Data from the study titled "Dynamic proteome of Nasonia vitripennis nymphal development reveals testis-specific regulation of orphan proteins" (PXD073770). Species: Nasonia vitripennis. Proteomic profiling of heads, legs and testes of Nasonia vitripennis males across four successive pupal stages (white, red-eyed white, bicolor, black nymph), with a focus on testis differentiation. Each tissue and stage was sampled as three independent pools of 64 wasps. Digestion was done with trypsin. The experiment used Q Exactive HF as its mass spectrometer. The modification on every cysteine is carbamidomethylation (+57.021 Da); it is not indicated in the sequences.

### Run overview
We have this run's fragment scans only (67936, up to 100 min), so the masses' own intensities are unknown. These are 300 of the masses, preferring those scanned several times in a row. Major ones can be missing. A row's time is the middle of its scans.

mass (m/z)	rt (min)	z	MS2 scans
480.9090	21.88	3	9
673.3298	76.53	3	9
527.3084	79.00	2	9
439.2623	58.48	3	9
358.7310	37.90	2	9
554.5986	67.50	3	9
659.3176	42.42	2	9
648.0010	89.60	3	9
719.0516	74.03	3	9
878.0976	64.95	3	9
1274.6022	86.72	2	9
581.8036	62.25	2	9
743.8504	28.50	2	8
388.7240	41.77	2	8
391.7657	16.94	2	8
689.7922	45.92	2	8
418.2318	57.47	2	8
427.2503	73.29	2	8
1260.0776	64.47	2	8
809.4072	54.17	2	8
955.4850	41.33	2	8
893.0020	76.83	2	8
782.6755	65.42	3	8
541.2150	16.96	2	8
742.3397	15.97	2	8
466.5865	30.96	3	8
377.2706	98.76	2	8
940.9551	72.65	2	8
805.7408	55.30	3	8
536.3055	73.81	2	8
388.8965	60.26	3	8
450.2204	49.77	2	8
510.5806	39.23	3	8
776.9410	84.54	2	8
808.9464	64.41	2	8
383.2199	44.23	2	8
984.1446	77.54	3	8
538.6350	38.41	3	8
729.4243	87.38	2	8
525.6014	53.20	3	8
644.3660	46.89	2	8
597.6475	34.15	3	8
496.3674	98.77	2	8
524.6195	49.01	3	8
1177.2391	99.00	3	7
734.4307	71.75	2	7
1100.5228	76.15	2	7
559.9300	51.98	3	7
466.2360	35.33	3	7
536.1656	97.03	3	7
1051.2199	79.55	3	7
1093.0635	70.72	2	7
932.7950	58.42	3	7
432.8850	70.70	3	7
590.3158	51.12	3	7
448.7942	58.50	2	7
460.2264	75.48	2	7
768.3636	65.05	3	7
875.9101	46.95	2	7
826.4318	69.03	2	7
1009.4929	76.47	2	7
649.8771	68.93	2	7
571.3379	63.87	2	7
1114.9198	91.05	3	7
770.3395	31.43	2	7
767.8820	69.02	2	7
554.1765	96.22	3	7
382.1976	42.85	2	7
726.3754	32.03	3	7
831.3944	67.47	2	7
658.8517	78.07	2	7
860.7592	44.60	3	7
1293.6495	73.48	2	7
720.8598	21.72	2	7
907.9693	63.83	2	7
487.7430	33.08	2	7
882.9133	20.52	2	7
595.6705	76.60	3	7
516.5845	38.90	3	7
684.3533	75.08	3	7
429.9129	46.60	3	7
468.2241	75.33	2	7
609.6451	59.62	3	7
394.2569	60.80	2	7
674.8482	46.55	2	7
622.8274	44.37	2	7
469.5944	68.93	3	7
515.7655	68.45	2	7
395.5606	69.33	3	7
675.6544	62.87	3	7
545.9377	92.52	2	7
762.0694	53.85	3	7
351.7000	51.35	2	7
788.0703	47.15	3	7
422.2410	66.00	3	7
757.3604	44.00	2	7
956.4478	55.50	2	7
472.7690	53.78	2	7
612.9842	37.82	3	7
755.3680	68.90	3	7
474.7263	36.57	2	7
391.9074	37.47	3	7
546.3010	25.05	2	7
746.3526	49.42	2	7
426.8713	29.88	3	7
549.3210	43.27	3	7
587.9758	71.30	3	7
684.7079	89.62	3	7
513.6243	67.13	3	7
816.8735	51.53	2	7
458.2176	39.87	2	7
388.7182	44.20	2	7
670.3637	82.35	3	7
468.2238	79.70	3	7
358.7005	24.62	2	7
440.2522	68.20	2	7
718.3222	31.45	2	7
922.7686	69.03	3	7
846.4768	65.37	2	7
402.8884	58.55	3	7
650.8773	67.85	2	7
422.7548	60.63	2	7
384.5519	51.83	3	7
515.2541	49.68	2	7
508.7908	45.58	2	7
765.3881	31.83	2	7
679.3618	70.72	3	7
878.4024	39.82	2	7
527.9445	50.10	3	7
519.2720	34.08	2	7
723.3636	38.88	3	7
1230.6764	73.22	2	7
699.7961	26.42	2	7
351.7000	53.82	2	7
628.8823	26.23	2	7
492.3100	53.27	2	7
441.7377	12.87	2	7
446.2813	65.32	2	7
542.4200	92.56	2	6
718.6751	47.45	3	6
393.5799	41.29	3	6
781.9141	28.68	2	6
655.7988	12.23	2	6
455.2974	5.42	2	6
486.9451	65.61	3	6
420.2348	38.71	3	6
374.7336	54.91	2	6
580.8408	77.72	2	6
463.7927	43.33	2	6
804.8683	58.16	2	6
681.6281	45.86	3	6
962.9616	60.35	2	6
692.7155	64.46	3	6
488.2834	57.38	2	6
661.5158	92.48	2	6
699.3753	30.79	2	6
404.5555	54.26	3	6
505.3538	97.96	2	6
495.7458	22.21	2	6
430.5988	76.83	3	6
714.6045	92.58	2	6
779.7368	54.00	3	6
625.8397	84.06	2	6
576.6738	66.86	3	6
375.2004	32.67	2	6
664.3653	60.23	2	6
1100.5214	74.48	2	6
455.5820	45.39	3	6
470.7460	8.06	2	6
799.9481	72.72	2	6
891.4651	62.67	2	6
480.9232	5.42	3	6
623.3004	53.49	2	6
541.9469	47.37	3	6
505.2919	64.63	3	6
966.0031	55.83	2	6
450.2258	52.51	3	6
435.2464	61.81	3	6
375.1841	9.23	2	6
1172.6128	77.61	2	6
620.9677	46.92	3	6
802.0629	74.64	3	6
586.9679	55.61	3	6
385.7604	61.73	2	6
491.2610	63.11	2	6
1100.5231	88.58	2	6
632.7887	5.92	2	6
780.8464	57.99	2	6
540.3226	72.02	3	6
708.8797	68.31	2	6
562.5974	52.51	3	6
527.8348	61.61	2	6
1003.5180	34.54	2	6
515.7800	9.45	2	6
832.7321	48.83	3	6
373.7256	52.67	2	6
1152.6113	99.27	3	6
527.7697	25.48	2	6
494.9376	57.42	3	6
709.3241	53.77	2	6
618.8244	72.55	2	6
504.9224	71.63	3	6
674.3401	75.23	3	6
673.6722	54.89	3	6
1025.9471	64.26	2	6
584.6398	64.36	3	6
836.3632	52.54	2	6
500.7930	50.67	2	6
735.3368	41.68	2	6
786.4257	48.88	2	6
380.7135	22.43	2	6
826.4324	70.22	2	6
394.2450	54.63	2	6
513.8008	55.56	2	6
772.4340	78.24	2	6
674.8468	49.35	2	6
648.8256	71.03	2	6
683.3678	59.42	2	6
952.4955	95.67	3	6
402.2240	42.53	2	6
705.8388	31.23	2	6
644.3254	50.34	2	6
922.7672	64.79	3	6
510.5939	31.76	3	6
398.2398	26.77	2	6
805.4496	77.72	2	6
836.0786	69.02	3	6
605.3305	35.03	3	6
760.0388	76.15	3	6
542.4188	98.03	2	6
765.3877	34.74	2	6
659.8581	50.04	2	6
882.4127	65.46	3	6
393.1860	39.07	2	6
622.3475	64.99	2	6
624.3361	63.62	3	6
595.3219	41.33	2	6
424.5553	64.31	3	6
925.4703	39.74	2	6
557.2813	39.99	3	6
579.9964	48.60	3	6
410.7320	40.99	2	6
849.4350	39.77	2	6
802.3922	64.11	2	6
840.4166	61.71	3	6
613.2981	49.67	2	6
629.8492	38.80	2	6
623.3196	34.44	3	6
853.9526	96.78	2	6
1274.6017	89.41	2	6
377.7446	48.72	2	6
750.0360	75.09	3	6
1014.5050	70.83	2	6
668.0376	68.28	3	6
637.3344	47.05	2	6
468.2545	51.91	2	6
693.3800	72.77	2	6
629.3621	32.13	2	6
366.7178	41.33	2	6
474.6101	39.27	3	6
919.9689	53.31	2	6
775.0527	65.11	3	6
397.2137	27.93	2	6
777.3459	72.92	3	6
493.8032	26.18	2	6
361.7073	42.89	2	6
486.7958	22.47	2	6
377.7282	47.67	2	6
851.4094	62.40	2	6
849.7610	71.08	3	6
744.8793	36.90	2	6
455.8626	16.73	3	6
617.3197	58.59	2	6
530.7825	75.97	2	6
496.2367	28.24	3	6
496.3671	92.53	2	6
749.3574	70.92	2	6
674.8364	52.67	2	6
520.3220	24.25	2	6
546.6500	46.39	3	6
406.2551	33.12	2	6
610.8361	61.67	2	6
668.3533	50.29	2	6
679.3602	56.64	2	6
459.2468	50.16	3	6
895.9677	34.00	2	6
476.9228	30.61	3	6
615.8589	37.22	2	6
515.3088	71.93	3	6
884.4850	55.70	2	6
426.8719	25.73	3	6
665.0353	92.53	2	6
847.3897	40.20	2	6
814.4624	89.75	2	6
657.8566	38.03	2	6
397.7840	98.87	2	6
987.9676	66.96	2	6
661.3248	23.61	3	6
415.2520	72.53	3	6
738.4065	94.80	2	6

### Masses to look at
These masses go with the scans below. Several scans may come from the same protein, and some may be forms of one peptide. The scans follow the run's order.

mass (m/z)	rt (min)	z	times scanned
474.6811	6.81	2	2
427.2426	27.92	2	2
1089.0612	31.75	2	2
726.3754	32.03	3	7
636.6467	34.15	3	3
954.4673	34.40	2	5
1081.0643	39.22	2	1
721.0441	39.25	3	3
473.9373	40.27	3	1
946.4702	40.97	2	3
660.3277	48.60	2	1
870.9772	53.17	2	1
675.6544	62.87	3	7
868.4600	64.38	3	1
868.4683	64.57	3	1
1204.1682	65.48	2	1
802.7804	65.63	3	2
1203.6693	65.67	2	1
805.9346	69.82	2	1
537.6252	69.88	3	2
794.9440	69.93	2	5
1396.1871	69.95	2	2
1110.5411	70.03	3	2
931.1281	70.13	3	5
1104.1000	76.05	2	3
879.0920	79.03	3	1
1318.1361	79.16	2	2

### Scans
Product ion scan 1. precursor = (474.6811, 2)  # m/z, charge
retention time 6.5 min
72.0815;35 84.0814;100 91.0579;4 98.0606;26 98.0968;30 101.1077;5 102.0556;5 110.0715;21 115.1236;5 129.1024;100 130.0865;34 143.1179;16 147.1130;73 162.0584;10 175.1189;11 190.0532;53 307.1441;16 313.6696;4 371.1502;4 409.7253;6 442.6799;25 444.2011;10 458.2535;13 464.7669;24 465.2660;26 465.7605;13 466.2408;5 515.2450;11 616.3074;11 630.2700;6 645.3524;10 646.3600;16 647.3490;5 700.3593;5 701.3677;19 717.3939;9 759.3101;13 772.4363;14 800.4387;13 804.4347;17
Proposed peptides:
* (ac)-M(ox)EDAHCK: near certain, 99%
Labelled peaks: 147.11 (y1); 307.14 (y2); 444.20 (y3); 515.25 (y4); 630.27 (y5); 759.31 (y6); 190.05 (b1); 129.10 (y1-18); 130.09 (y1-17); 371.15 (y6-18^2+); 162.06 (a1); 442.68 (prec-64^2+); 84.08 (immonium K-17); 101.11 (immonium K); 102.06 (immonium E); 110.07 (immonium H)

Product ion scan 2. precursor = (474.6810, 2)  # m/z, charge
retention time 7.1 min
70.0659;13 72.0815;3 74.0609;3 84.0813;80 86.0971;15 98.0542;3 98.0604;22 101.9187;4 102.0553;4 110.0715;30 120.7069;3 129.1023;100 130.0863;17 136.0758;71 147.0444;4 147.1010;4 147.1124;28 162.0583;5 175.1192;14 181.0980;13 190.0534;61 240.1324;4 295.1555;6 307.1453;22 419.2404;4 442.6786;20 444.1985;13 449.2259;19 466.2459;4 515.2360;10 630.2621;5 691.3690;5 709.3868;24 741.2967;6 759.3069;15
The same precursor as scan 1. Recurring here: that scan's b1, y1, y2, y3, y4, y5 and y6.
Proposed peptides:
* (ac)-M(ox)EDAHCK: near certain, 99%
Labelled peaks: 147.11 (y1); 307.15 (y2); 444.20 (y3); 515.24 (y4); 630.26 (y5); 759.31 (y6); 190.05 (b1); 129.10 (y1-18); 130.09 (y1-17); 741.30 (y6-18); 162.06 (a1); 442.68 (prec-64^2+); 84.08 (immonium K-17); 102.06 (immonium E); 110.07 (immonium H)

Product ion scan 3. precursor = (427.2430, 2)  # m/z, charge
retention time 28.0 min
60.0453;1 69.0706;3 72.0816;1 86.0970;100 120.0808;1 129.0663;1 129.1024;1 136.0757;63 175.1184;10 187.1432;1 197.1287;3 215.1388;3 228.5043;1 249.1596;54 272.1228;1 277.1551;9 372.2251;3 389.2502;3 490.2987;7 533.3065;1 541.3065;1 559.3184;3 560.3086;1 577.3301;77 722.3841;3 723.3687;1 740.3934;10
Proposed peptides:
* IYSTTLR: near certain, 99%
Labelled peaks: 175.12 (y1); 389.25 (y3); 490.30 (y4); 577.33 (y5); 740.39 (y6); 277.16 (b2); 372.23 (y3-17); 559.32 (y5-18); 560.31 (y5-17); 722.38 (y6-18); 723.37 (y6-17); 249.16 (a2); 187.14 (int(TL-28)); 197.13 (int(TL-18)); 215.14 (int(TL)); 60.05 (immonium S); 86.10 (immonium L/I); 136.08 (immonium Y)

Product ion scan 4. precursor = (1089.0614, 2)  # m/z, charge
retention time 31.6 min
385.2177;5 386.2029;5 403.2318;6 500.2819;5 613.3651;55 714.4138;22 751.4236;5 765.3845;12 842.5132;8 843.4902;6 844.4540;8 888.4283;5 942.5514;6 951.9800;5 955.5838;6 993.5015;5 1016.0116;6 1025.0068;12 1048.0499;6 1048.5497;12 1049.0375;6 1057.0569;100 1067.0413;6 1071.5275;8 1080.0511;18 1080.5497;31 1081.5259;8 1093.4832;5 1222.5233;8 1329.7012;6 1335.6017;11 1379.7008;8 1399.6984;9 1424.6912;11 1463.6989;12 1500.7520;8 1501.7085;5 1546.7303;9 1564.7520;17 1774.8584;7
Proposed peptides:
* IRTEM(ox)SETEEIKTPLQQK: near certain, 99%
Labelled peaks: 403.23 (y3); 613.37 (y5); 714.41 (y6); 842.51 (y7); 955.58 (y8); 500.28 (b4); 1093.48 (b9); 1222.52 (b10); 1335.60 (b11); 1463.70 (b12); 1564.75 (b13); 1774.86 (b15); 951.98 (b16^2+); 1016.01 (b17^2+); 385.22 (y3-18); 386.20 (y3-17); 1399.70 (b12-64); 1500.75 (b13-64); 1546.73 (b13-18); 1057.06 (prec-64^2+); 1080.05 (prec-18^2+); 1080.55 (prec-17^2+)

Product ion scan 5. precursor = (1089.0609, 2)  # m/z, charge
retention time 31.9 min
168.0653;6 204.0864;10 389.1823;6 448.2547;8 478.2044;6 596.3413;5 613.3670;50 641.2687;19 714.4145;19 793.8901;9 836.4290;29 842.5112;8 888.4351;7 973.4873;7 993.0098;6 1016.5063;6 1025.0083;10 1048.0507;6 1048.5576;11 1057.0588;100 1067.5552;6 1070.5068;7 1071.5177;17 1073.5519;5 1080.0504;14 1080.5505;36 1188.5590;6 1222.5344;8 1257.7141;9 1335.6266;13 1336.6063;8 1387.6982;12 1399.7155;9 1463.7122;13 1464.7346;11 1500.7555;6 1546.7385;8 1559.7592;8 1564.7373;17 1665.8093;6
Same precursor as scan 4 and at about the same time. The peaks in common include scan 4's b10, b11, b12, b13, y5, y6 and y7.
Proposed peptides:
* IRTEM(ox)SETEEIKTPLQQK: toss-up, 60%
Labelled peaks: 613.37 (y5); 714.41 (y6); 842.51 (y7); 1222.53 (b10); 1335.63 (b11); 1463.71 (b12); 1564.74 (b13); 596.34 (y5-17); 1399.72 (b12-64); 1500.76 (b13-64); 1546.74 (b13-18); 1057.06 (prec-64^2+); 1080.05 (prec-18^2+); 1080.55 (prec-17^2+)

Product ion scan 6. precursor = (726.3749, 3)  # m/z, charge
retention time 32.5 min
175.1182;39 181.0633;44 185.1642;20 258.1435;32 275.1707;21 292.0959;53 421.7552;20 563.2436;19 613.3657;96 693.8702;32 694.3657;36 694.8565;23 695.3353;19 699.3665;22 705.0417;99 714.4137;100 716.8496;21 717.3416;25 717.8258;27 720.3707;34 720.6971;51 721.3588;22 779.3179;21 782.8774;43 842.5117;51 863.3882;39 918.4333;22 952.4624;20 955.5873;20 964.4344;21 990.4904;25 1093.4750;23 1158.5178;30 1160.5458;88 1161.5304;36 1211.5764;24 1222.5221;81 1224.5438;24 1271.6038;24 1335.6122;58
Same neutral mass as scan 4, at another charge. Recurring here: that scan's b9, b10, b11, y5, y6, y7 and y8.
Proposed peptides:
* IRTEM(ox)SETEEIKTPLQQK: very likely, 90%
Labelled peaks: 275.17 (y2); 613.37 (y5); 714.41 (y6); 842.51 (y7); 421.76 (y7^2+); 955.59 (y8); 863.39 (b7); 964.43 (b8); 1093.48 (b9); 1222.52 (b10); 1335.61 (b11); 782.88 (b13^2+); 258.14 (y2-17); 1158.52 (b10-64); 1271.60 (b11-64); 705.04 (prec-64^3+); 720.37 (prec-18^3+); 720.70 (prec-17^3+)

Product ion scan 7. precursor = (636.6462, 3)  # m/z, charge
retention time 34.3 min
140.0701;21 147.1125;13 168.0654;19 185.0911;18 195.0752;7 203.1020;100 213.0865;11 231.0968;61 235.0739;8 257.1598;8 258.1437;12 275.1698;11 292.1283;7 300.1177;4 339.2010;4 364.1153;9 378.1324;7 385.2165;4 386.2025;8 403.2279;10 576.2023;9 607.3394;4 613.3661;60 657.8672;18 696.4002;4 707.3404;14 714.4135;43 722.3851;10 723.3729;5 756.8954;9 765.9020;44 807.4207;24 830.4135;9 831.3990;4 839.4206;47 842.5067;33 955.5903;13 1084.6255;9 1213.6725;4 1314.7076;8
Against scan 6, the neutral mass is about 269.19 Da lighter. Recurring here: that scan's y2, y5, y6, y7 and y8.
Proposed peptides:
* TEM(ox)SETEEIKTPLQQK: near certain, 99%
Labelled peaks: 147.11 (y1); 275.17 (y2); 403.23 (y3); 613.37 (y5); 714.41 (y6); 842.51 (y7); 955.59 (y8); 1084.63 (y9); 1213.67 (y10); 607.34 (y10^2+); 1314.71 (y11); 657.87 (y11^2+); 722.39 (y12^2+); 765.90 (y13^2+); 839.42 (y14^2+); 231.10 (b2); 378.13 (b3); 257.16 (y2-18); 258.14 (y2-17); 385.22 (y3-18); 386.20 (y3-17); 696.40 (y6-18); 756.90 (y13-18^2+); 807.42 (y14-64^2+); 830.41 (y14-18^2+); 213.09 (b2-18); 576.20 (b5-18); 203.10 (a2); 235.07 (int(M(ox)S)); 339.20 (int(PLQ)); 364.12 (int(EM(ox)S))

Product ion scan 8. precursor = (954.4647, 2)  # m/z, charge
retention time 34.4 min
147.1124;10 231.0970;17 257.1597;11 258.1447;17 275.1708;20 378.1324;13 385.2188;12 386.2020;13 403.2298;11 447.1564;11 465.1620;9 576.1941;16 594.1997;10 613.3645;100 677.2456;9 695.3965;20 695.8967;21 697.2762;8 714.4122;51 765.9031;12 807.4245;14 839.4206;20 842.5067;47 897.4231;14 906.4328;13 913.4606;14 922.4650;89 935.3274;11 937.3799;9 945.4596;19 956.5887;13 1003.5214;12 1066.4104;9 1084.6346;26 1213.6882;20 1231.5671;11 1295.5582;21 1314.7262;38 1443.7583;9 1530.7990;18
Same neutral mass as scan 7, in a different charge state and at about the same time. The peaks in common include that scan's y3, y5, y6, y7, y9, y11, y13^2+ and y14^2+.
Proposed peptides:
* TEM(ox)SETEEIKTPLQQK: near certain, 99%
Labelled peaks: 147.11 (y1); 275.17 (y2); 403.23 (y3); 613.36 (y5); 714.41 (y6); 842.51 (y7); 1084.63 (y9); 1314.73 (y11); 1443.76 (y12); 1530.80 (y13); 765.90 (y13^2+); 839.42 (y14^2+); 231.10 (b2); 378.13 (b3); 465.16 (b4); 1295.56 (b11); 257.16 (y2-18); 258.14 (y2-17); 385.22 (y3-18); 386.20 (y3-17); 807.42 (y14-64^2+); 447.16 (b4-18); 576.19 (b5-18); 677.25 (b6-18); 935.33 (b8-18); 1231.57 (b11-64); 922.47 (prec-64^2+); 945.46 (prec-18^2+)

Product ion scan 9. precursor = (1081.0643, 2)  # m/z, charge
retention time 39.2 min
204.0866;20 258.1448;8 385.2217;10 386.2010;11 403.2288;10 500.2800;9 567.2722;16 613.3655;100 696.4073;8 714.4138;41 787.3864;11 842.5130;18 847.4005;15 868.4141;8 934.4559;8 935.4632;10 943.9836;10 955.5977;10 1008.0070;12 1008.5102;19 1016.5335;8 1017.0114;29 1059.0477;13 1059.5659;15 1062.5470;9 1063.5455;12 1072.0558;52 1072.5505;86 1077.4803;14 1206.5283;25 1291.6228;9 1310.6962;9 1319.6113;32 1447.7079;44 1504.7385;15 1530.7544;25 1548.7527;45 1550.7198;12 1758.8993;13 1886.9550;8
Compared with scan 6, the neutral mass is about 15.99 Da lighter. Shared peaks include that scan's y5, y6, y7 and y8. Shifted by that mass: that scan's b7 to 847.40, b9 to 1077.48, b10 to 1206.53, b11 to 1319.61.
Proposed peptides:
* IRTEMSETEEIKTPLQQK: near certain, 99%
Labelled peaks: 403.23 (y3); 613.37 (y5); 714.41 (y6); 842.51 (y7); 955.60 (y8); 500.28 (b4); 847.40 (b7); 1077.48 (b9); 1206.53 (b10); 1319.61 (b11); 1447.71 (b12); 1548.75 (b13); 1758.90 (b15); 1886.96 (b16); 943.98 (b16^2+); 1008.01 (b17^2+); 258.14 (y2-17); 385.22 (y3-18); 386.20 (y3-17); 696.41 (y6-18); 1530.75 (b13-18); 935.46 (b16-17^2+); 1291.62 (a11); 1072.06 (prec-18^2+); 1072.55 (prec-17^2+); 1008.51 (b17^2+ isotope)

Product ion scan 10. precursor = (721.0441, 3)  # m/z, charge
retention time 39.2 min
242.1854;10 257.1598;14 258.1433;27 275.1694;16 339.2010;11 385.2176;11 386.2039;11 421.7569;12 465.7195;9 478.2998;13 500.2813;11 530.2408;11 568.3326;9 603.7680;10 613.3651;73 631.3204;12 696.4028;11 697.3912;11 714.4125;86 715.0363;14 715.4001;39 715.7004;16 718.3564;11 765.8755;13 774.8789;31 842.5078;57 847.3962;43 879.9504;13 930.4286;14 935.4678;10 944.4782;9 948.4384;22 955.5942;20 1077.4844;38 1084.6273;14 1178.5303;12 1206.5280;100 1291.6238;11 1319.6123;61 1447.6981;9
Same neutral mass as scan 9, in a different charge state and at about the same time. Recurring here: that scan's b9, b10, b11, b12, y5, y6, y7 and y8.
Proposed peptides:
* IRTEMSETEEIKTPLQQK: near certain, 99%
Labelled peaks: 275.17 (y2); 613.37 (y5); 714.41 (y6); 842.51 (y7); 421.76 (y7^2+); 955.59 (y8); 478.30 (y8^2+); 1084.63 (y9); 500.28 (b4); 631.32 (b5); 718.36 (b6); 847.40 (b7); 948.44 (b8); 1077.48 (b9); 1206.53 (b10); 603.77 (b10^2+); 1319.61 (b11); 1447.70 (b12); 774.88 (b13^2+); 879.95 (b15^2+); 257.16 (y2-18); 258.14 (y2-17); 385.22 (y3-18); 386.20 (y3-17); 696.40 (y6-18); 697.39 (y6-17); 930.43 (b8-18); 465.72 (b8-18^2+); 530.24 (b9-18^2+); 765.88 (b13-18^2+); 935.47 (b16-17^2+); 1178.53 (a10); 1291.62 (a11); 715.04 (prec-18^3+); 242.19 (int(IK)); 339.20 (int(PLQ))

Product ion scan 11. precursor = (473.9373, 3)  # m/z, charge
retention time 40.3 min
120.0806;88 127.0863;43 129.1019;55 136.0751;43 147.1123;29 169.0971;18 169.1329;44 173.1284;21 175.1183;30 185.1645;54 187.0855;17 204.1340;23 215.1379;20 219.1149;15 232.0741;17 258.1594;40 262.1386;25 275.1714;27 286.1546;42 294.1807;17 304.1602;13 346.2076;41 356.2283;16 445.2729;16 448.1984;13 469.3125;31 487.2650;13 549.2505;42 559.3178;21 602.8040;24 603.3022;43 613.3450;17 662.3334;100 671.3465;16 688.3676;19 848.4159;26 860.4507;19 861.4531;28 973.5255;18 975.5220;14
Proposed peptides:
* KNILFSGTNVAAGK: near certain, 99%
Labelled peaks: 147.11 (y1); 204.13 (y2); 275.17 (y3); 346.21 (y4); 445.27 (y5); 559.32 (y6); 356.23 (b3); 469.31 (b4); 975.52 (b9); 129.10 (y1-18); 120.08 (immonium F)

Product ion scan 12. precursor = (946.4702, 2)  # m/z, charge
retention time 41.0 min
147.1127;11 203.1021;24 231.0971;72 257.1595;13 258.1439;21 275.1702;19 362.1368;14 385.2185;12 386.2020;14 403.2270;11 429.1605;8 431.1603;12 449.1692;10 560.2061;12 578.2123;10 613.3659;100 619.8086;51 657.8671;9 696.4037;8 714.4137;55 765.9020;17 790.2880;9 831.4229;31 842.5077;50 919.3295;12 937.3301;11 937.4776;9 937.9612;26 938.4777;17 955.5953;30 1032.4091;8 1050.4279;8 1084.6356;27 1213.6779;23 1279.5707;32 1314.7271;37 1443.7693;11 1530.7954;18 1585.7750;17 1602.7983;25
Against scan 8, this peptide measures about 15.99 Da lighter. Recurring here: scan 8's y5, y6, y7, y9, y11, y12, y13 and y13^2+. Moved by the same mass, divided by the ion's charge: that scan's b3 to 362.14, b4 to 449.17, b11 to 1279.57, y14^2+ to 831.42.
Proposed peptides:
* TEMSETEEIKTPLQQK: near certain, 99%
Labelled peaks: 147.11 (y1); 275.17 (y2); 403.23 (y3); 613.37 (y5); 714.41 (y6); 842.51 (y7); 955.60 (y8); 1084.64 (y9); 1213.68 (y10); 1314.73 (y11); 657.87 (y11^2+); 1443.77 (y12); 1530.80 (y13); 765.90 (y13^2+); 831.42 (y14^2+); 231.10 (b2); 362.14 (b3); 449.17 (b4); 578.21 (b5); 1050.43 (b9); 1279.57 (b11); 257.16 (y2-18); 258.14 (y2-17); 385.22 (y3-18); 386.20 (y3-17); 696.40 (y6-18); 431.16 (b4-18); 560.21 (b5-18); 790.29 (b7-18); 919.33 (b8-18); 1032.41 (b9-18); 203.10 (a2); 937.96 (prec-17^2+)

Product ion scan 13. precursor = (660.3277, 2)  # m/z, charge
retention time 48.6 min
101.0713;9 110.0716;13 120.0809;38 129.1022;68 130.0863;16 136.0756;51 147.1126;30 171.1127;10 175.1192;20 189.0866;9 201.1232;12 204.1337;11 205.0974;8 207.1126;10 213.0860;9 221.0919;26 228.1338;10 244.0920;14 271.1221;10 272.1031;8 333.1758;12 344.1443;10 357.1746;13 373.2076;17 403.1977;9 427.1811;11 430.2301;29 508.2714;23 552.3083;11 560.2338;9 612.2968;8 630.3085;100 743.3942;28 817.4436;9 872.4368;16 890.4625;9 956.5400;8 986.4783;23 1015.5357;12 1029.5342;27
Proposed peptides:
* YGLNELPAEEGK: near certain, 99%
Labelled peaks: 147.11 (y1); 204.13 (y2); 333.18 (y3); 630.31 (y6); 743.39 (y7); 872.44 (y8); 986.48 (y9); 221.09 (b2); 129.10 (y1-18); 130.09 (y1-17); 612.30 (y6-18); 560.23 (b5-17); 171.11 (int(GL)); 228.13 (int(LN)); 244.09 (int(NE)); 357.17 (int(LNE)); 427.18 (int(PAEE)); 136.08 (immonium Y)

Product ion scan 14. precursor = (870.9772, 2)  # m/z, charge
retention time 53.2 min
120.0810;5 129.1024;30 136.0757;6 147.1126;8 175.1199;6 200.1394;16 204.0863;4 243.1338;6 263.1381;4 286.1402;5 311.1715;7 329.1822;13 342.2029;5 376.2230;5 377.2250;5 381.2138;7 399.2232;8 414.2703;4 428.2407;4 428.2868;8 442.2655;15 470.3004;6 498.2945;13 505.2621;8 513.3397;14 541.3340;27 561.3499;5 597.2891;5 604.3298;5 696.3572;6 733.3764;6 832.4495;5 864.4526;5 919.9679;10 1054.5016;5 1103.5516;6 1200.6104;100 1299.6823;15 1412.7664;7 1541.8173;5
Proposed peptides:
* AKEIVPGDVVEVSVGDK: very likely, 90%
Labelled peaks: 147.11 (y1); 505.26 (y5); 604.33 (y6); 733.38 (y7); 832.45 (y8); 1103.55 (y11); 1200.61 (y12); 1299.68 (y13); 1412.77 (y14); 1541.82 (y15); 200.14 (b2); 329.18 (b3); 442.27 (b4); 541.33 (b5); 129.10 (y1-18); 311.17 (b3-18); 414.27 (a4); 513.34 (a5); 243.13 (int(EI)); 342.20 (int(EIV)); 470.30 (int(KEIV)); 597.29 (int(PGDVVE))

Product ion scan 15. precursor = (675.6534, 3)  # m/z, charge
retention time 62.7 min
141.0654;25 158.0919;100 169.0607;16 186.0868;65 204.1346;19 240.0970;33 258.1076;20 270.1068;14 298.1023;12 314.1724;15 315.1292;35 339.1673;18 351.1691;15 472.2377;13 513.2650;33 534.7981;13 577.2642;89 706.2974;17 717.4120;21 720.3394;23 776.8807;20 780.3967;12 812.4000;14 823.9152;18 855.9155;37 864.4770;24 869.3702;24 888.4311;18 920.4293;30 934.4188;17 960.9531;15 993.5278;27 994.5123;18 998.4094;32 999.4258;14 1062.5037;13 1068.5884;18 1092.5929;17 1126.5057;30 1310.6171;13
Proposed peptides:
* NAESAIEALKEYEPEM(ox)GK: near certain, 99%
Labelled peaks: 204.13 (y2); 351.17 (y3); 577.26 (y5); 869.37 (y7); 998.41 (y8); 1126.51 (y9); 1310.62 (y11); 720.34 (y12^2+); 776.88 (y13^2+); 812.40 (y14^2+); 855.92 (y15^2+); 920.43 (y16^2+); 186.09 (b2); 315.13 (b3); 513.27 (y5-64); 934.42 (y8-64); 1062.50 (y9-64); 780.40 (y14-64^2+); 823.92 (y15-64^2+); 888.43 (y16-64^2+); 169.06 (b2-17); 298.10 (b3-17); 158.09 (a2); 314.17 (int(AIE))

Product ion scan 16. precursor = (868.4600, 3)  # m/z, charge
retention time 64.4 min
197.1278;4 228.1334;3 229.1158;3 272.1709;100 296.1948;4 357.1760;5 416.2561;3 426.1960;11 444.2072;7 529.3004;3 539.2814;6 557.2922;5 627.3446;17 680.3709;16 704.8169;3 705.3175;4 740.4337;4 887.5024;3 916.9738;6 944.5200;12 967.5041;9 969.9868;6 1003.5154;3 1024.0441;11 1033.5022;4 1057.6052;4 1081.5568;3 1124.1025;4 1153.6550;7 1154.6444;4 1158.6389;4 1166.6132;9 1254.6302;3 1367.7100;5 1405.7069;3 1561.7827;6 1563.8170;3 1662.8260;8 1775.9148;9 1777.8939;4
Proposed peptides:
* IDQSILTGESVSVIKHTDPVPDPR: very likely, 90%
Labelled peaks: 272.17 (y2); 680.37 (y6); 1033.50 (y9); 1775.91 (y16); 916.97 (y17^2+); 967.50 (y18^2+); 1024.04 (y19^2+); 1124.10 (y21^2+); 229.12 (b2); 357.18 (b3); 444.21 (b4); 557.29 (b5); 1166.61 (b22^2+); 426.20 (b4-18); 539.28 (b5-18); 529.30 (a5); 197.13 (int(PV))

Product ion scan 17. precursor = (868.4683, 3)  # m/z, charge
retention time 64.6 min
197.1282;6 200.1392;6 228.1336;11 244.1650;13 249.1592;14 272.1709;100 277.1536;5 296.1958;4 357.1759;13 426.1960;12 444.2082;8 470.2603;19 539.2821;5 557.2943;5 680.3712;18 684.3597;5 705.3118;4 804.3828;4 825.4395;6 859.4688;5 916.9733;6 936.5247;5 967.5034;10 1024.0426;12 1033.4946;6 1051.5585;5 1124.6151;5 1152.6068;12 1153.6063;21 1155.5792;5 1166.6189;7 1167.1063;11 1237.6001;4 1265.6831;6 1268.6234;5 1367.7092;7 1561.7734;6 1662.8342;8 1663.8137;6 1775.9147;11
Same precursor as scan 16 and at about the same time. Shared peaks include that scan's b22^2+, y2, y6, y9, y16, y17^2+, y18^2+ and y19^2+.
Proposed peptides:
* IDQSILTGESVSVIKHTDPVPDPR: very likely, 90%
Labelled peaks: 272.17 (y2); 680.37 (y6); 1033.49 (y9); 1775.91 (y16); 916.97 (y17^2+); 967.50 (y18^2+); 1024.04 (y19^2+); 357.18 (b3); 444.21 (b4); 557.29 (b5); 1166.62 (b22^2+); 426.20 (b4-18); 539.28 (b5-18); 1051.56 (b20-18^2+); 197.13 (int(PV))

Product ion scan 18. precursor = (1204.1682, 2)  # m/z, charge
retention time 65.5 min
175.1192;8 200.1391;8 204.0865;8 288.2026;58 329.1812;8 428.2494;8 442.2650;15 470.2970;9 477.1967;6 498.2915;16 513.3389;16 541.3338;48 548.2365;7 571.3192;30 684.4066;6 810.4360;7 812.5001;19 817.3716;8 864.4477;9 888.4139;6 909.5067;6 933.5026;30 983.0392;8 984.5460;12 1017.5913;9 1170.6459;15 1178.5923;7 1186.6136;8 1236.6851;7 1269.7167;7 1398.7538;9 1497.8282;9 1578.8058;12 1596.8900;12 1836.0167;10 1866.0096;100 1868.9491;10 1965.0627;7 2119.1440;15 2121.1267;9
Proposed peptides:
* AKEIVPGDVVEVSVGDKIPADIR with an M+1 precursor: near certain, 99%
Labelled peaks: 175.12 (y1); 288.20 (y2); 571.32 (y5); 684.41 (y6); 812.50 (y7); 984.55 (y9); 1170.65 (y11); 1269.72 (y12); 1398.75 (y13); 1497.83 (y14); 1596.89 (y15); 1866.01 (y18); 933.50 (y18^2+); 1965.06 (y19); 983.04 (y19^2+); 200.14 (b2); 329.18 (b3); 442.27 (b4); 541.33 (b5); 810.44 (b8); 909.51 (b9); 1236.69 (b12); 1836.02 (b18); 2119.14 (b21); 513.34 (a5); 470.30 (int(KEIV))

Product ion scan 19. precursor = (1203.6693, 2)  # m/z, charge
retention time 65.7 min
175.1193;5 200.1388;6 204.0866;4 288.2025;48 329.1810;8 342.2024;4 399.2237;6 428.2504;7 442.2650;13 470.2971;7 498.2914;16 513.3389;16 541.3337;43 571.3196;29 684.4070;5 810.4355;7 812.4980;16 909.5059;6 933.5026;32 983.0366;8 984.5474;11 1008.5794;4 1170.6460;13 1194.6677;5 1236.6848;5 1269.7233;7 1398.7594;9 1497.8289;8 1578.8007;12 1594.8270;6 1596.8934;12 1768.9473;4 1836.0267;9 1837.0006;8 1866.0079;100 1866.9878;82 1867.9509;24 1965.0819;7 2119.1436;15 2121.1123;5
Relative to scan 14, the neutral mass is about 665.38 Da heavier. Shared peaks include scan 14's b2, b3, b4 and b5. Shifted by that mass: scan 14's y1 to 812.50 (y7 here), y5 to 1170.65 (y11 here), y6 to 1269.72 (y12 here), y7 to 1398.76 (y13 here), y8 to 1497.83 (y14 here).
Proposed peptides:
* AKEIVPGDVVEVSVGDKIPADIR: near certain, 99%
Labelled peaks: 175.12 (y1); 288.20 (y2); 571.32 (y5); 684.41 (y6); 812.50 (y7); 984.55 (y9); 1170.65 (y11); 1269.72 (y12); 1398.76 (y13); 1497.83 (y14); 1596.89 (y15); 1768.95 (y17); 1866.01 (y18); 933.50 (y18^2+); 1965.08 (y19); 983.04 (y19^2+); 200.14 (b2); 329.18 (b3); 442.27 (b4); 541.33 (b5); 810.44 (b8); 909.51 (b9); 1008.58 (b10); 1236.68 (b12); 1594.83 (b16); 1836.03 (b18); 2119.14 (b21); 513.34 (a5); 1194.67 (prec-18^2+); 342.20 (int(EIV)); 470.30 (int(KEIV))

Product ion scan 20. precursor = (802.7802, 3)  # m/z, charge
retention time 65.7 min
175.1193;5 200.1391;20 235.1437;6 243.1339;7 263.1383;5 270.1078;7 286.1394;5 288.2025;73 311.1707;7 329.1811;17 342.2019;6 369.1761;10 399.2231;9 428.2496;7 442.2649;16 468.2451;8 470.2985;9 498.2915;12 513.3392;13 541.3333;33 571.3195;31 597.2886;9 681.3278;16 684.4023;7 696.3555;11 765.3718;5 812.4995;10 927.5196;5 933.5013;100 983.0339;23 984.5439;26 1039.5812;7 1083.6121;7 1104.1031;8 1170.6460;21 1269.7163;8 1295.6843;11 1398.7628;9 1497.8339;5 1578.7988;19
Same neutral mass as scan 19, in a different charge state and at about the same time. Shared peaks include that scan's y7, y9, y11, y12, y13, y14, y18^2+ and y19^2+.
Proposed peptides:
* AKEIVPGDVVEVSVGDKIPADIR: near certain, 99%
Labelled peaks: 175.12 (y1); 288.20 (y2); 571.32 (y5); 684.40 (y6); 812.50 (y7); 927.52 (y8); 984.54 (y9); 1083.61 (y10); 1170.65 (y11); 1269.72 (y12); 1398.76 (y13); 1497.83 (y14); 933.50 (y18^2+); 983.03 (y19^2+); 1039.58 (y20^2+); 1104.10 (y21^2+); 200.14 (b2); 329.18 (b3); 442.26 (b4); 541.33 (b5); 311.17 (b3-18); 513.34 (a5); 243.13 (int(EI)); 270.11 (int(PGD)); 342.20 (int(EIV)); 369.18 (int(VPGD)); 468.25 (int(PGDVV)); 470.30 (int(KEIV)); 597.29 (int(PGDVVE))

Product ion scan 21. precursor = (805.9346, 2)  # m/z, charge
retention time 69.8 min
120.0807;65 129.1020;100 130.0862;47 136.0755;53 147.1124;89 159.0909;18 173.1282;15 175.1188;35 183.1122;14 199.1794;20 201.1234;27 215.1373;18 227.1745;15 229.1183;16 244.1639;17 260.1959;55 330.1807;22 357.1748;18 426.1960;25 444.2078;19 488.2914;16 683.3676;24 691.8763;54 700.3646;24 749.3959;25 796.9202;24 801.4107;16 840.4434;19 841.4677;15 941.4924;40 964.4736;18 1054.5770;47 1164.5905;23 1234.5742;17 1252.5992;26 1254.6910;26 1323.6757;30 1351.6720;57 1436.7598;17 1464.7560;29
Relative to scan 16, the neutral mass is about 992.50 Da lighter. Shared peaks include scan 16's b2, b3 and b4.
Proposed peptides:
* IDQSILTGESVSVIK and a sodium ion in place of a proton (+21.982 Da), position not fixed by the fragments: very likely, 90%
Labelled peaks: 147.11 (y1); 260.20 (y2); 840.44 (y8); 941.49 (y9); 1054.58 (y10); 1254.69 (y12); 691.88 (y13^2+); 749.40 (y14^2+); 229.12 (b2); 357.17 (b3); 444.21 (b4); 1252.60 (b12); 1351.67 (b13); 1464.76 (b14); 129.10 (y1-18); 130.09 (y1-17); 683.37 (y13-17^2+); 426.20 (b4-18); 201.12 (a2); 1323.68 (a13); 1436.76 (a14); 796.92 (prec-18^2+); 199.18 (int(IL-28)); 215.14 (int(LT)); 227.17 (int(IL))

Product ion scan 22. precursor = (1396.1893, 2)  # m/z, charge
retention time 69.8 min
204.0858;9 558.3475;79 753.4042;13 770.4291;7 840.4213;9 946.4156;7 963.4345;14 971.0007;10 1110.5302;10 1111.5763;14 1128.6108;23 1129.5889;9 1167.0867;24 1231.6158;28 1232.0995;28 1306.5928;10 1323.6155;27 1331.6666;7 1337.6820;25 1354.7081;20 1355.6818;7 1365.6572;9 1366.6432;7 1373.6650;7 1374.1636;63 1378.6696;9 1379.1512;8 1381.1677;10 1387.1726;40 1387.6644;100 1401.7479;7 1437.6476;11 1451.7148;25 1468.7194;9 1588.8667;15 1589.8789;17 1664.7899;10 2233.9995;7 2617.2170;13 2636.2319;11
Proposed peptides:
* TVEEVQNYFNVNPETGLSPDQVRR: very likely, 90%
Labelled peaks: 558.35 (y4); 770.43 (y6); 1128.61 (y10); 1354.71 (y12); 1167.09 (y20^2+); 1231.62 (y21^2+); 963.43 (b8); 1110.53 (b9); 1323.62 (b11); 1437.65 (b12); 2234.00 (b20); 2617.22 (b23); 753.40 (y6-17); 840.42 (y7-17); 1111.58 (y10-17); 1337.68 (y12-17); 1451.71 (y13-17); 946.42 (b8-17); 1306.59 (b11-17); 1387.17 (prec-18^2+); 1387.66 (prec-17^2+)

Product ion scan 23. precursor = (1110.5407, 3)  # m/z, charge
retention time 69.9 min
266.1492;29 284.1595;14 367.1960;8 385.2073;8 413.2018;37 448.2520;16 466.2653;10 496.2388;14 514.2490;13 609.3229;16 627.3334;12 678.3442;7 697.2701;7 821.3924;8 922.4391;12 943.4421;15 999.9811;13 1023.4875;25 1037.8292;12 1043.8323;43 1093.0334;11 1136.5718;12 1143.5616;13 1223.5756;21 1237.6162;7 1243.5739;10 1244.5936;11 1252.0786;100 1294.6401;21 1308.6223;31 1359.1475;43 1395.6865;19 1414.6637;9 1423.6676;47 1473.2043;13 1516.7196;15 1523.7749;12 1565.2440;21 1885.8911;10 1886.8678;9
Proposed peptides:
* SLPSVETLGCTSVICSDKTGTLTTNQMSVSR: near certain, 99%
Labelled peaks: 448.25 (y4); 821.39 (y7); 922.44 (y8); 1023.49 (y9); 1136.57 (y10); 1237.62 (y11); 1294.64 (y12); 1395.69 (y13); 1523.77 (y14); 943.44 (y17^2+); 999.98 (y18^2+); 1093.03 (y20^2+); 1143.56 (y21^2+); 1223.58 (y22^2+); 1252.08 (y23^2+); 1308.62 (y24^2+); 1359.15 (y25^2+); 1423.67 (y26^2+); 1473.20 (y27^2+); 1516.72 (y28^2+); 1565.24 (y29^2+); 1043.83 (y29^3+); 385.21 (b4); 1243.57 (y23-17^2+); 1414.66 (y26-18^2+); 367.20 (b4-18); 466.27 (b5-18); 266.15 (int(PSV-18)); 284.16 (int(PSV)); 413.20 (int(PSVE)); 514.25 (int(PSVET)); 627.33 (int(PSVETL))

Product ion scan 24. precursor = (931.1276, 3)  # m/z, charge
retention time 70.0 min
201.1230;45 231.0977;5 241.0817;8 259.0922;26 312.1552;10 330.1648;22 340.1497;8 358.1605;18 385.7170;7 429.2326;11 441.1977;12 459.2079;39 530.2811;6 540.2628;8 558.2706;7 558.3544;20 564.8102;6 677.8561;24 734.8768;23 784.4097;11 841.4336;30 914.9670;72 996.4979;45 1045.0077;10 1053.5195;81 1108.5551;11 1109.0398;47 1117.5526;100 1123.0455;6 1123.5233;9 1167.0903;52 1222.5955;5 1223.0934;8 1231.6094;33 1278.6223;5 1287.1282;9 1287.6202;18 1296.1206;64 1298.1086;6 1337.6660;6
Proposed peptides:
* TVEEVQNYFNVNPETGLSPDQVRR: near certain, 99%
Labelled peaks: 385.72 (y6^2+); 429.23 (y7^2+); 564.81 (y10^2+); 677.86 (y12^2+); 734.88 (y13^2+); 784.41 (y14^2+); 841.43 (y15^2+); 914.97 (y16^2+); 996.50 (y17^2+); 1053.52 (y18^2+); 1117.55 (y19^2+); 1167.09 (y20^2+); 1231.61 (y21^2+); 1296.12 (y22^2+); 201.12 (b2); 330.16 (b3); 459.21 (b4); 558.27 (b5); 1337.67 (y12-17); 1045.01 (y18-17^2+); 1108.56 (y19-18^2+); 1109.04 (y19-17^2+); 1222.60 (y21-18^2+); 1223.09 (y21-17^2+); 1287.13 (y22-18^2+); 1287.62 (y22-17^2+); 312.16 (b3-18); 441.20 (b4-18); 540.26 (b5-18); 530.28 (a5); 231.10 (int(ET)); 241.08 (int(EE-18)); 259.09 (int(EE)); 340.15 (int(VEE-18)); 358.16 (int(VEE))

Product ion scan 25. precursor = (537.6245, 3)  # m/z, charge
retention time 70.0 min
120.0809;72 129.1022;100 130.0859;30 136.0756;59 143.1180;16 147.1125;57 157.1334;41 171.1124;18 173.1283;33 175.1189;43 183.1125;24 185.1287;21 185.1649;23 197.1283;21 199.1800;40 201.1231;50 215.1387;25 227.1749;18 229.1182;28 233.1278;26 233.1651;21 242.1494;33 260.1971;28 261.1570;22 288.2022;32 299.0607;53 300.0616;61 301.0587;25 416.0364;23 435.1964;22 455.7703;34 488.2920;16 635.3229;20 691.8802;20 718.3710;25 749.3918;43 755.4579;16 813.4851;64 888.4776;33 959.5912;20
Proposed peptides:
* IDQSILTGESVSVIK with a sodium ion in place of a proton (+21.982 Da) (unlocalised): toss-up, 40%
Labelled peaks: 147.11 (y1); 260.20 (y2); 691.88 (y13^2+); 749.39 (y14^2+); 229.12 (b2); 129.10 (y1-18); 130.09 (y1-17); 215.14 (y4-17^2+); 201.12 (a2)

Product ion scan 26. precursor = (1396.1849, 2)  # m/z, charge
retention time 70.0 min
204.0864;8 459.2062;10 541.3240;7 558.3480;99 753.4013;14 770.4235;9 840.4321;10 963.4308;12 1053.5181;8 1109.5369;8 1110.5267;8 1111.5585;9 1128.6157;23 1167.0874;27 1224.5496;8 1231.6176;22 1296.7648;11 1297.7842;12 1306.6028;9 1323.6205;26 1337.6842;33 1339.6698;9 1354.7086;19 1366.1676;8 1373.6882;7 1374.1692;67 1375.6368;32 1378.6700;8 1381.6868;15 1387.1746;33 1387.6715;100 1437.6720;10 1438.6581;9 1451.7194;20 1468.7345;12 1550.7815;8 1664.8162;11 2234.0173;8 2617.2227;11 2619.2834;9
Same neutral mass as scan 24, at another charge and at about the same time. The peaks in common include that scan's b4, y18^2+, y20^2+ and y21^2+.
Proposed peptides:
* TVEEVQNYFNVNPETGLSPDQVRR: near certain, 99%
Labelled peaks: 558.35 (y4); 770.42 (y6); 1128.62 (y10); 1354.71 (y12); 1468.73 (y13); 1053.52 (y18^2+); 1167.09 (y20^2+); 1231.62 (y21^2+); 459.21 (b4); 963.43 (b8); 1110.53 (b9); 1224.55 (b10); 1323.62 (b11); 1437.67 (b12); 2234.02 (b20); 2617.22 (b23); 541.32 (y4-17); 753.40 (y6-17); 840.43 (y7-17); 1337.68 (y12-17); 1451.72 (y13-17); 1550.78 (y14-17); 1664.82 (y15-17); 1306.60 (b11-17); 1387.17 (prec-18^2+); 1387.67 (prec-17^2+)

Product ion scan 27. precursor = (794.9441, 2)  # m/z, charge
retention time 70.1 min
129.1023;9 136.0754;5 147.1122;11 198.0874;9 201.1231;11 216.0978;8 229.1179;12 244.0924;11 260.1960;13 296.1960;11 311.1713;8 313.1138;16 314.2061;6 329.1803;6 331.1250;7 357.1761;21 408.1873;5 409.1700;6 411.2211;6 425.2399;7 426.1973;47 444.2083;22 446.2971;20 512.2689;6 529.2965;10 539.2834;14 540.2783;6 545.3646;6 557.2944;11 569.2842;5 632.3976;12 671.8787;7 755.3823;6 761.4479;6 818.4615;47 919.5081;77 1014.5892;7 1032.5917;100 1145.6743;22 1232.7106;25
Compared with scan 21, the neutral mass is about 21.98 Da lighter. Shared peaks include that scan's b2, b3, b4, y1 and y2. Shifted by that mass: scan 21's y8 to 818.46, y9 to 919.51, y10 to 1032.59, y12 to 1232.71.
Proposed peptides:
* IDQSILTGESVSVIK: near certain, 99%
Labelled peaks: 147.11 (y1); 260.20 (y2); 446.30 (y4); 545.36 (y5); 632.40 (y6); 818.46 (y8); 919.51 (y9); 1032.59 (y10); 1145.67 (y11); 1232.71 (y12); 229.12 (b2); 357.18 (b3); 444.21 (b4); 557.29 (b5); 129.10 (y1-18); 1014.59 (y10-18); 671.88 (y13-18^2+); 426.20 (b4-18); 539.28 (b5-18); 201.12 (a2); 329.18 (a3); 529.30 (a5); 198.09 (int(QS-18)); 216.10 (int(QS)); 244.09 (int(DQ)); 296.20 (int(SIL-18)); 313.11 (int(DQS-18)); 314.21 (int(SIL)); 331.13 (int(DQS))

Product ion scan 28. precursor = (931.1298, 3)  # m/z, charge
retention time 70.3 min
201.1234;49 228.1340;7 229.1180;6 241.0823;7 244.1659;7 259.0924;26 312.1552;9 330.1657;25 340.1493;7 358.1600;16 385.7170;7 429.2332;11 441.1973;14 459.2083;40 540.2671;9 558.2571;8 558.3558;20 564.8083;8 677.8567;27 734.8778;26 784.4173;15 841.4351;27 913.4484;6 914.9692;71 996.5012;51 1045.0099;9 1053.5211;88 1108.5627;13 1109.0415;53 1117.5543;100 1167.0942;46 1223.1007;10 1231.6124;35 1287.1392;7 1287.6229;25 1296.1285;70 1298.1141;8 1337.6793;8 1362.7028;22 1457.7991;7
The same precursor as scan 24 and at about the same time. The peaks in common include scan 24's y15^2+, y16^2+, y17^2+, y18^2+, y19^2+, y20^2+, y21^2+ and y22^2+.
Proposed peptides:
* TVEEVQNYFNVNPETGLSPDQVRR: near certain, 99%
Labelled peaks: 385.72 (y6^2+); 429.23 (y7^2+); 564.81 (y10^2+); 677.86 (y12^2+); 734.88 (y13^2+); 784.42 (y14^2+); 841.44 (y15^2+); 914.97 (y16^2+); 996.50 (y17^2+); 1053.52 (y18^2+); 1117.55 (y19^2+); 1167.09 (y20^2+); 1231.61 (y21^2+); 1296.13 (y22^2+); 201.12 (b2); 330.17 (b3); 459.21 (b4); 1337.68 (y12-17); 1045.01 (y18-17^2+); 1109.04 (y19-17^2+); 1223.10 (y21-17^2+); 1287.62 (y22-17^2+); 312.16 (b3-18); 441.20 (b4-18); 540.27 (b5-18); 228.13 (int(VQ)); 229.12 (int(VE)); 241.08 (int(EE-18)); 259.09 (int(EE)); 340.15 (int(VEE-18)); 358.16 (int(VEE))

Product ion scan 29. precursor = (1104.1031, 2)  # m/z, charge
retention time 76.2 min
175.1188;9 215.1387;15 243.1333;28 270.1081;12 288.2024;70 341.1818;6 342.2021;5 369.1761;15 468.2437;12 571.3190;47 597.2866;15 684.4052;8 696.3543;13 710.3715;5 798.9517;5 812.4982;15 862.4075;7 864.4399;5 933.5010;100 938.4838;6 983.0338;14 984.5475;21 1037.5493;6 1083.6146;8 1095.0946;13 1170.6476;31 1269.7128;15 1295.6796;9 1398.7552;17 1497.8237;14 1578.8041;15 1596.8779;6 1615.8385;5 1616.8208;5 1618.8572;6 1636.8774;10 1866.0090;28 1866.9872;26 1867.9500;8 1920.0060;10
Compared with scan 20, this peptide measures about 199.13 Da lighter. Shared peaks include scan 20's y9, y10, y11, y12, y13, y14, y18^2+ and y19^2+. Shifted by that mass: scan 20's b4 to 243.13 (b2 here), b5 to 342.20 (b3 here).
Proposed peptides:
* EIVPGDVVEVSVGDKIPADIR: near certain, 99%
Labelled peaks: 175.12 (y1); 288.20 (y2); 571.32 (y5); 684.41 (y6); 812.50 (y7); 984.55 (y9); 1083.61 (y10); 1170.65 (y11); 1269.71 (y12); 1398.76 (y13); 1497.82 (y14); 798.95 (y15^2+); 1866.01 (y18); 933.50 (y18^2+); 983.03 (y19^2+); 243.13 (b2); 342.20 (b3); 710.37 (b7); 938.48 (b9); 1037.55 (b10); 1636.88 (b16); 1920.01 (b19); 1618.86 (b16-18); 215.14 (a2); 1095.09 (prec-18^2+); 270.11 (int(PGD)); 369.18 (int(VPGD)); 468.24 (int(PGDVV)); 597.29 (int(PGDVVE))

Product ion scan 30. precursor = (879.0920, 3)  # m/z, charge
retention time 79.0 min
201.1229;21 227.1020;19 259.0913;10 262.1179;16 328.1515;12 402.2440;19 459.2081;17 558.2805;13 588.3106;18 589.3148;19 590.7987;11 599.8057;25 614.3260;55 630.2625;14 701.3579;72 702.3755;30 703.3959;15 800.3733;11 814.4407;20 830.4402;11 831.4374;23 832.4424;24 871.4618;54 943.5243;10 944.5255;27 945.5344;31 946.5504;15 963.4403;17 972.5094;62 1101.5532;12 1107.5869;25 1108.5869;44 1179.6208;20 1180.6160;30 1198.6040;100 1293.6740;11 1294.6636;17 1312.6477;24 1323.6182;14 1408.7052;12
Relative to scan 26, this peptide measures about 156.10 Da lighter. Recurring here: scan 26's b4, b8 and b11. Shifted by that mass: scan 26's y4 to 402.24 (y3 here), y6 to 614.33 (y5 here), y10 to 972.51 (y9 here), y12 to 1198.60 (y11 here), y13 to 1312.65 (y12 here).
Proposed peptides:
* TVEEVQNYFNVNPETGLSPDQVR: near certain, 99%
Labelled peaks: 402.24 (y3); 614.33 (y5); 701.36 (y6); 814.44 (y7); 871.46 (y8); 972.51 (y9); 1101.55 (y10); 1198.60 (y11); 599.81 (y11^2+); 1312.65 (y12); 201.12 (b2); 459.21 (b4); 558.28 (b5); 800.37 (b7); 963.44 (b8); 1323.62 (b11); 590.80 (y11-18^2+); 227.10 (int(PE)); 259.09 (int(EE)); 262.12 (int(FN)); 328.15 (int(PET))

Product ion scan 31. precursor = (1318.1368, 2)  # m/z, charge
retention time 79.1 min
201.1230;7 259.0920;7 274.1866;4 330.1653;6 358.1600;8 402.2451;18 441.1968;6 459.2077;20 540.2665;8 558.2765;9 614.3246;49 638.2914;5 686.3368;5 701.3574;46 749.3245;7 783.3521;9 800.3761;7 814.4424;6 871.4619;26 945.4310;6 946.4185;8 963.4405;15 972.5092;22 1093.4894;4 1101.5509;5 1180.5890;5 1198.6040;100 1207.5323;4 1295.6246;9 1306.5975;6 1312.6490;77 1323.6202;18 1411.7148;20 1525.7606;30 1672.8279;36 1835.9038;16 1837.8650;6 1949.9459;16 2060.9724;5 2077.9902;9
Same neutral mass as scan 30, at another charge and at about the same time. Shared peaks include scan 30's y5, y6, y7, y8, y9, y10, y11 and y12.
Proposed peptides:
* TVEEVQNYFNVNPETGLSPDQVR: near certain, 99%
Labelled peaks: 274.19 (y2); 402.25 (y3); 614.32 (y5); 701.36 (y6); 814.44 (y7); 871.46 (y8); 972.51 (y9); 1101.55 (y10); 1198.60 (y11); 1312.65 (y12); 1411.71 (y13); 1525.76 (y14); 1672.83 (y15); 1835.90 (y16); 1949.95 (y17); 2077.99 (y18); 201.12 (b2); 330.17 (b3); 459.21 (b4); 558.28 (b5); 686.34 (b6); 800.38 (b7); 963.44 (b8); 1323.62 (b11); 1180.59 (y11-18); 1295.62 (y12-17); 2060.97 (y18-17); 441.20 (b4-18); 540.27 (b5-18); 783.35 (b7-17); 945.43 (b8-18); 946.42 (b8-17); 1093.49 (b9-17); 1207.53 (b10-17); 1306.60 (b11-17); 259.09 (int(EE)); 358.16 (int(VEE))

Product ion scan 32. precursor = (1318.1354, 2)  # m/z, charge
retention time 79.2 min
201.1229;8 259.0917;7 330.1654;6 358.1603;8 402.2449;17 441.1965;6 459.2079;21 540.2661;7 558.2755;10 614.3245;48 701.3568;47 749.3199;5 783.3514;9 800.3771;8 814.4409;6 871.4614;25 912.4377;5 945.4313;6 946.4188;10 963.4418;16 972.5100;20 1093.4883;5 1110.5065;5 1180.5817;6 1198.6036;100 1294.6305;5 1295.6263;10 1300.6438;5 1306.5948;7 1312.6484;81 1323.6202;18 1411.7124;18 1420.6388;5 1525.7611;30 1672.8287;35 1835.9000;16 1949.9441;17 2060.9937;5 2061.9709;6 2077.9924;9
The same neutral mass as scan 30, at another charge and at about the same time. Shared peaks include that scan's y3, y5, y6, y7, y8, y9, y11 and y12.
Proposed peptides:
* TVEEVQNYFNVNPETGLSPDQVR: near certain, 99%
Labelled peaks: 402.24 (y3); 614.32 (y5); 701.36 (y6); 814.44 (y7); 871.46 (y8); 972.51 (y9); 1198.60 (y11); 1312.65 (y12); 1411.71 (y13); 1525.76 (y14); 1672.83 (y15); 1835.90 (y16); 1949.94 (y17); 2077.99 (y18); 201.12 (b2); 330.17 (b3); 459.21 (b4); 558.28 (b5); 800.38 (b7); 963.44 (b8); 1110.51 (b9); 1323.62 (b11); 1294.63 (y12-18); 1295.63 (y12-17); 441.20 (b4-18); 540.27 (b5-18); 783.35 (b7-17); 945.43 (b8-18); 946.42 (b8-17); 1093.49 (b9-17); 1306.59 (b11-17); 1420.64 (b12-17); 259.09 (int(EE)); 358.16 (int(VEE))

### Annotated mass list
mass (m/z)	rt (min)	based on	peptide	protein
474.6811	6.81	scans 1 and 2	(ac)-M(ox)EDAHCK	Calcium-transporting ATPase (A0A7M7QQJ2)
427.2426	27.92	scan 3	IYSTTLR	Calcium-transporting ATPase (A0A7M7QQJ2)
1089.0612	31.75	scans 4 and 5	IRTEM(ox)SETEEIKTPLQQK	Calcium-transporting ATPase (A0A7M7QQJ2)
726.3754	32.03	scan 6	IRTEM(ox)SETEEIKTPLQQK	Calcium-transporting ATPase (A0A7M7QQJ2)
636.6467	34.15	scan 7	TEM(ox)SETEEIKTPLQQK	Calcium-transporting ATPase (A0A7M7QQJ2)
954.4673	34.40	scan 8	TEM(ox)SETEEIKTPLQQK	Calcium-transporting ATPase (A0A7M7QQJ2)
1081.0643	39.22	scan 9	IRTEMSETEEIKTPLQQK	Calcium-transporting ATPase (A0A7M7QQJ2)
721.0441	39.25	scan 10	IRTEMSETEEIKTPLQQK	Calcium-transporting ATPase (A0A7M7QQJ2)
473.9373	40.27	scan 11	KNILFSGTNVAAGK	Calcium-transporting ATPase (A0A7M7QQJ2)
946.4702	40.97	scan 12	TEMSETEEIKTPLQQK	Calcium-transporting ATPase (A0A7M7QQJ2)
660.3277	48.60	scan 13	YGLNELPAEEGK	Calcium-transporting ATPase (A0A7M7QQJ2)
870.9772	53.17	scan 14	AKEIVPGDVVEVSVGDK	Calcium-transporting ATPase (A0A7M7QQJ2)
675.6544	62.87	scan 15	NAESAIEALKEYEPEM(ox)GK	Calcium-transporting ATPase (A0A7M7QQJ2)
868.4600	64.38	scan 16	IDQSILTGESVSVIKHTDPVPDPR	Calcium-transporting ATPase (A0A7M7QQJ2)
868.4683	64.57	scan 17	IDQSILTGESVSVIKHTDPVPDPR	Calcium-transporting ATPase (A0A7M7QQJ2)
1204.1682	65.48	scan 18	AKEIVPGDVVEVSVGDKIPADIR with an M+1 precursor	Calcium-transporting ATPase (A0A7M7QQJ2)
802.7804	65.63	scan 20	AKEIVPGDVVEVSVGDKIPADIR	Calcium-transporting ATPase (A0A7M7QQJ2)
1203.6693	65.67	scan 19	AKEIVPGDVVEVSVGDKIPADIR	Calcium-transporting ATPase (A0A7M7QQJ2)
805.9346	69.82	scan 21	IDQSILTGESVSVIK, carrying a sodium ion in place of a proton (+21.982 Da) at an undetermined site	Calcium-transporting ATPase (A0A7M7QQJ2)
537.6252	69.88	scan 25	IDQSILTGESVSVIK, carrying a sodium ion in place of a proton (+21.982 Da) at an undetermined site (only a guess)	Calcium-transporting ATPase (A0A7M7QQJ2), if the peptide is right
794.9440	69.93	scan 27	IDQSILTGESVSVIK	Calcium-transporting ATPase (A0A7M7QQJ2)
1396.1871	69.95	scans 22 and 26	TVEEVQNYFNVNPETGLSPDQVRR	Calcium-transporting ATPase (A0A7M7QQJ2)
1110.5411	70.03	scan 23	SLPSVETLGCTSVICSDKTGTLTTNQMSVSR	Calcium-transporting ATPase (A0A7M7QQJ2)
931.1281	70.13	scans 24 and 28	TVEEVQNYFNVNPETGLSPDQVRR	Calcium-transporting ATPase (A0A7M7QQJ2)
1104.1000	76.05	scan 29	EIVPGDVVEVSVGDKIPADIR	Calcium-transporting ATPase (A0A7M7QQJ2)
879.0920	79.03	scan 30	TVEEVQNYFNVNPETGLSPDQVR	Calcium-transporting ATPase (A0A7M7QQJ2)
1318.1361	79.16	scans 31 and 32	TVEEVQNYFNVNPETGLSPDQVR	Calcium-transporting ATPase (A0A7M7QQJ2)

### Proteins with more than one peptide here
- Scans 1, 2, 3, 4, 6, 7, 8, 9, 10, 11, 12, 13, 14, 15, 16, 17, 18, 19, 20, 21, 22, 23, 24, 26, 27, 28, 29, 30, 31 and 32: 15 peptides of Calcium-transporting ATPase (100113791, A0A7M7QQJ2). These scans cover residues 1-31, 36-47, 111-128, 142-164, 168-198, 205-218, 235-252 and 335-365 of its 1002 residues. Scans 5 and 25 may belong here too.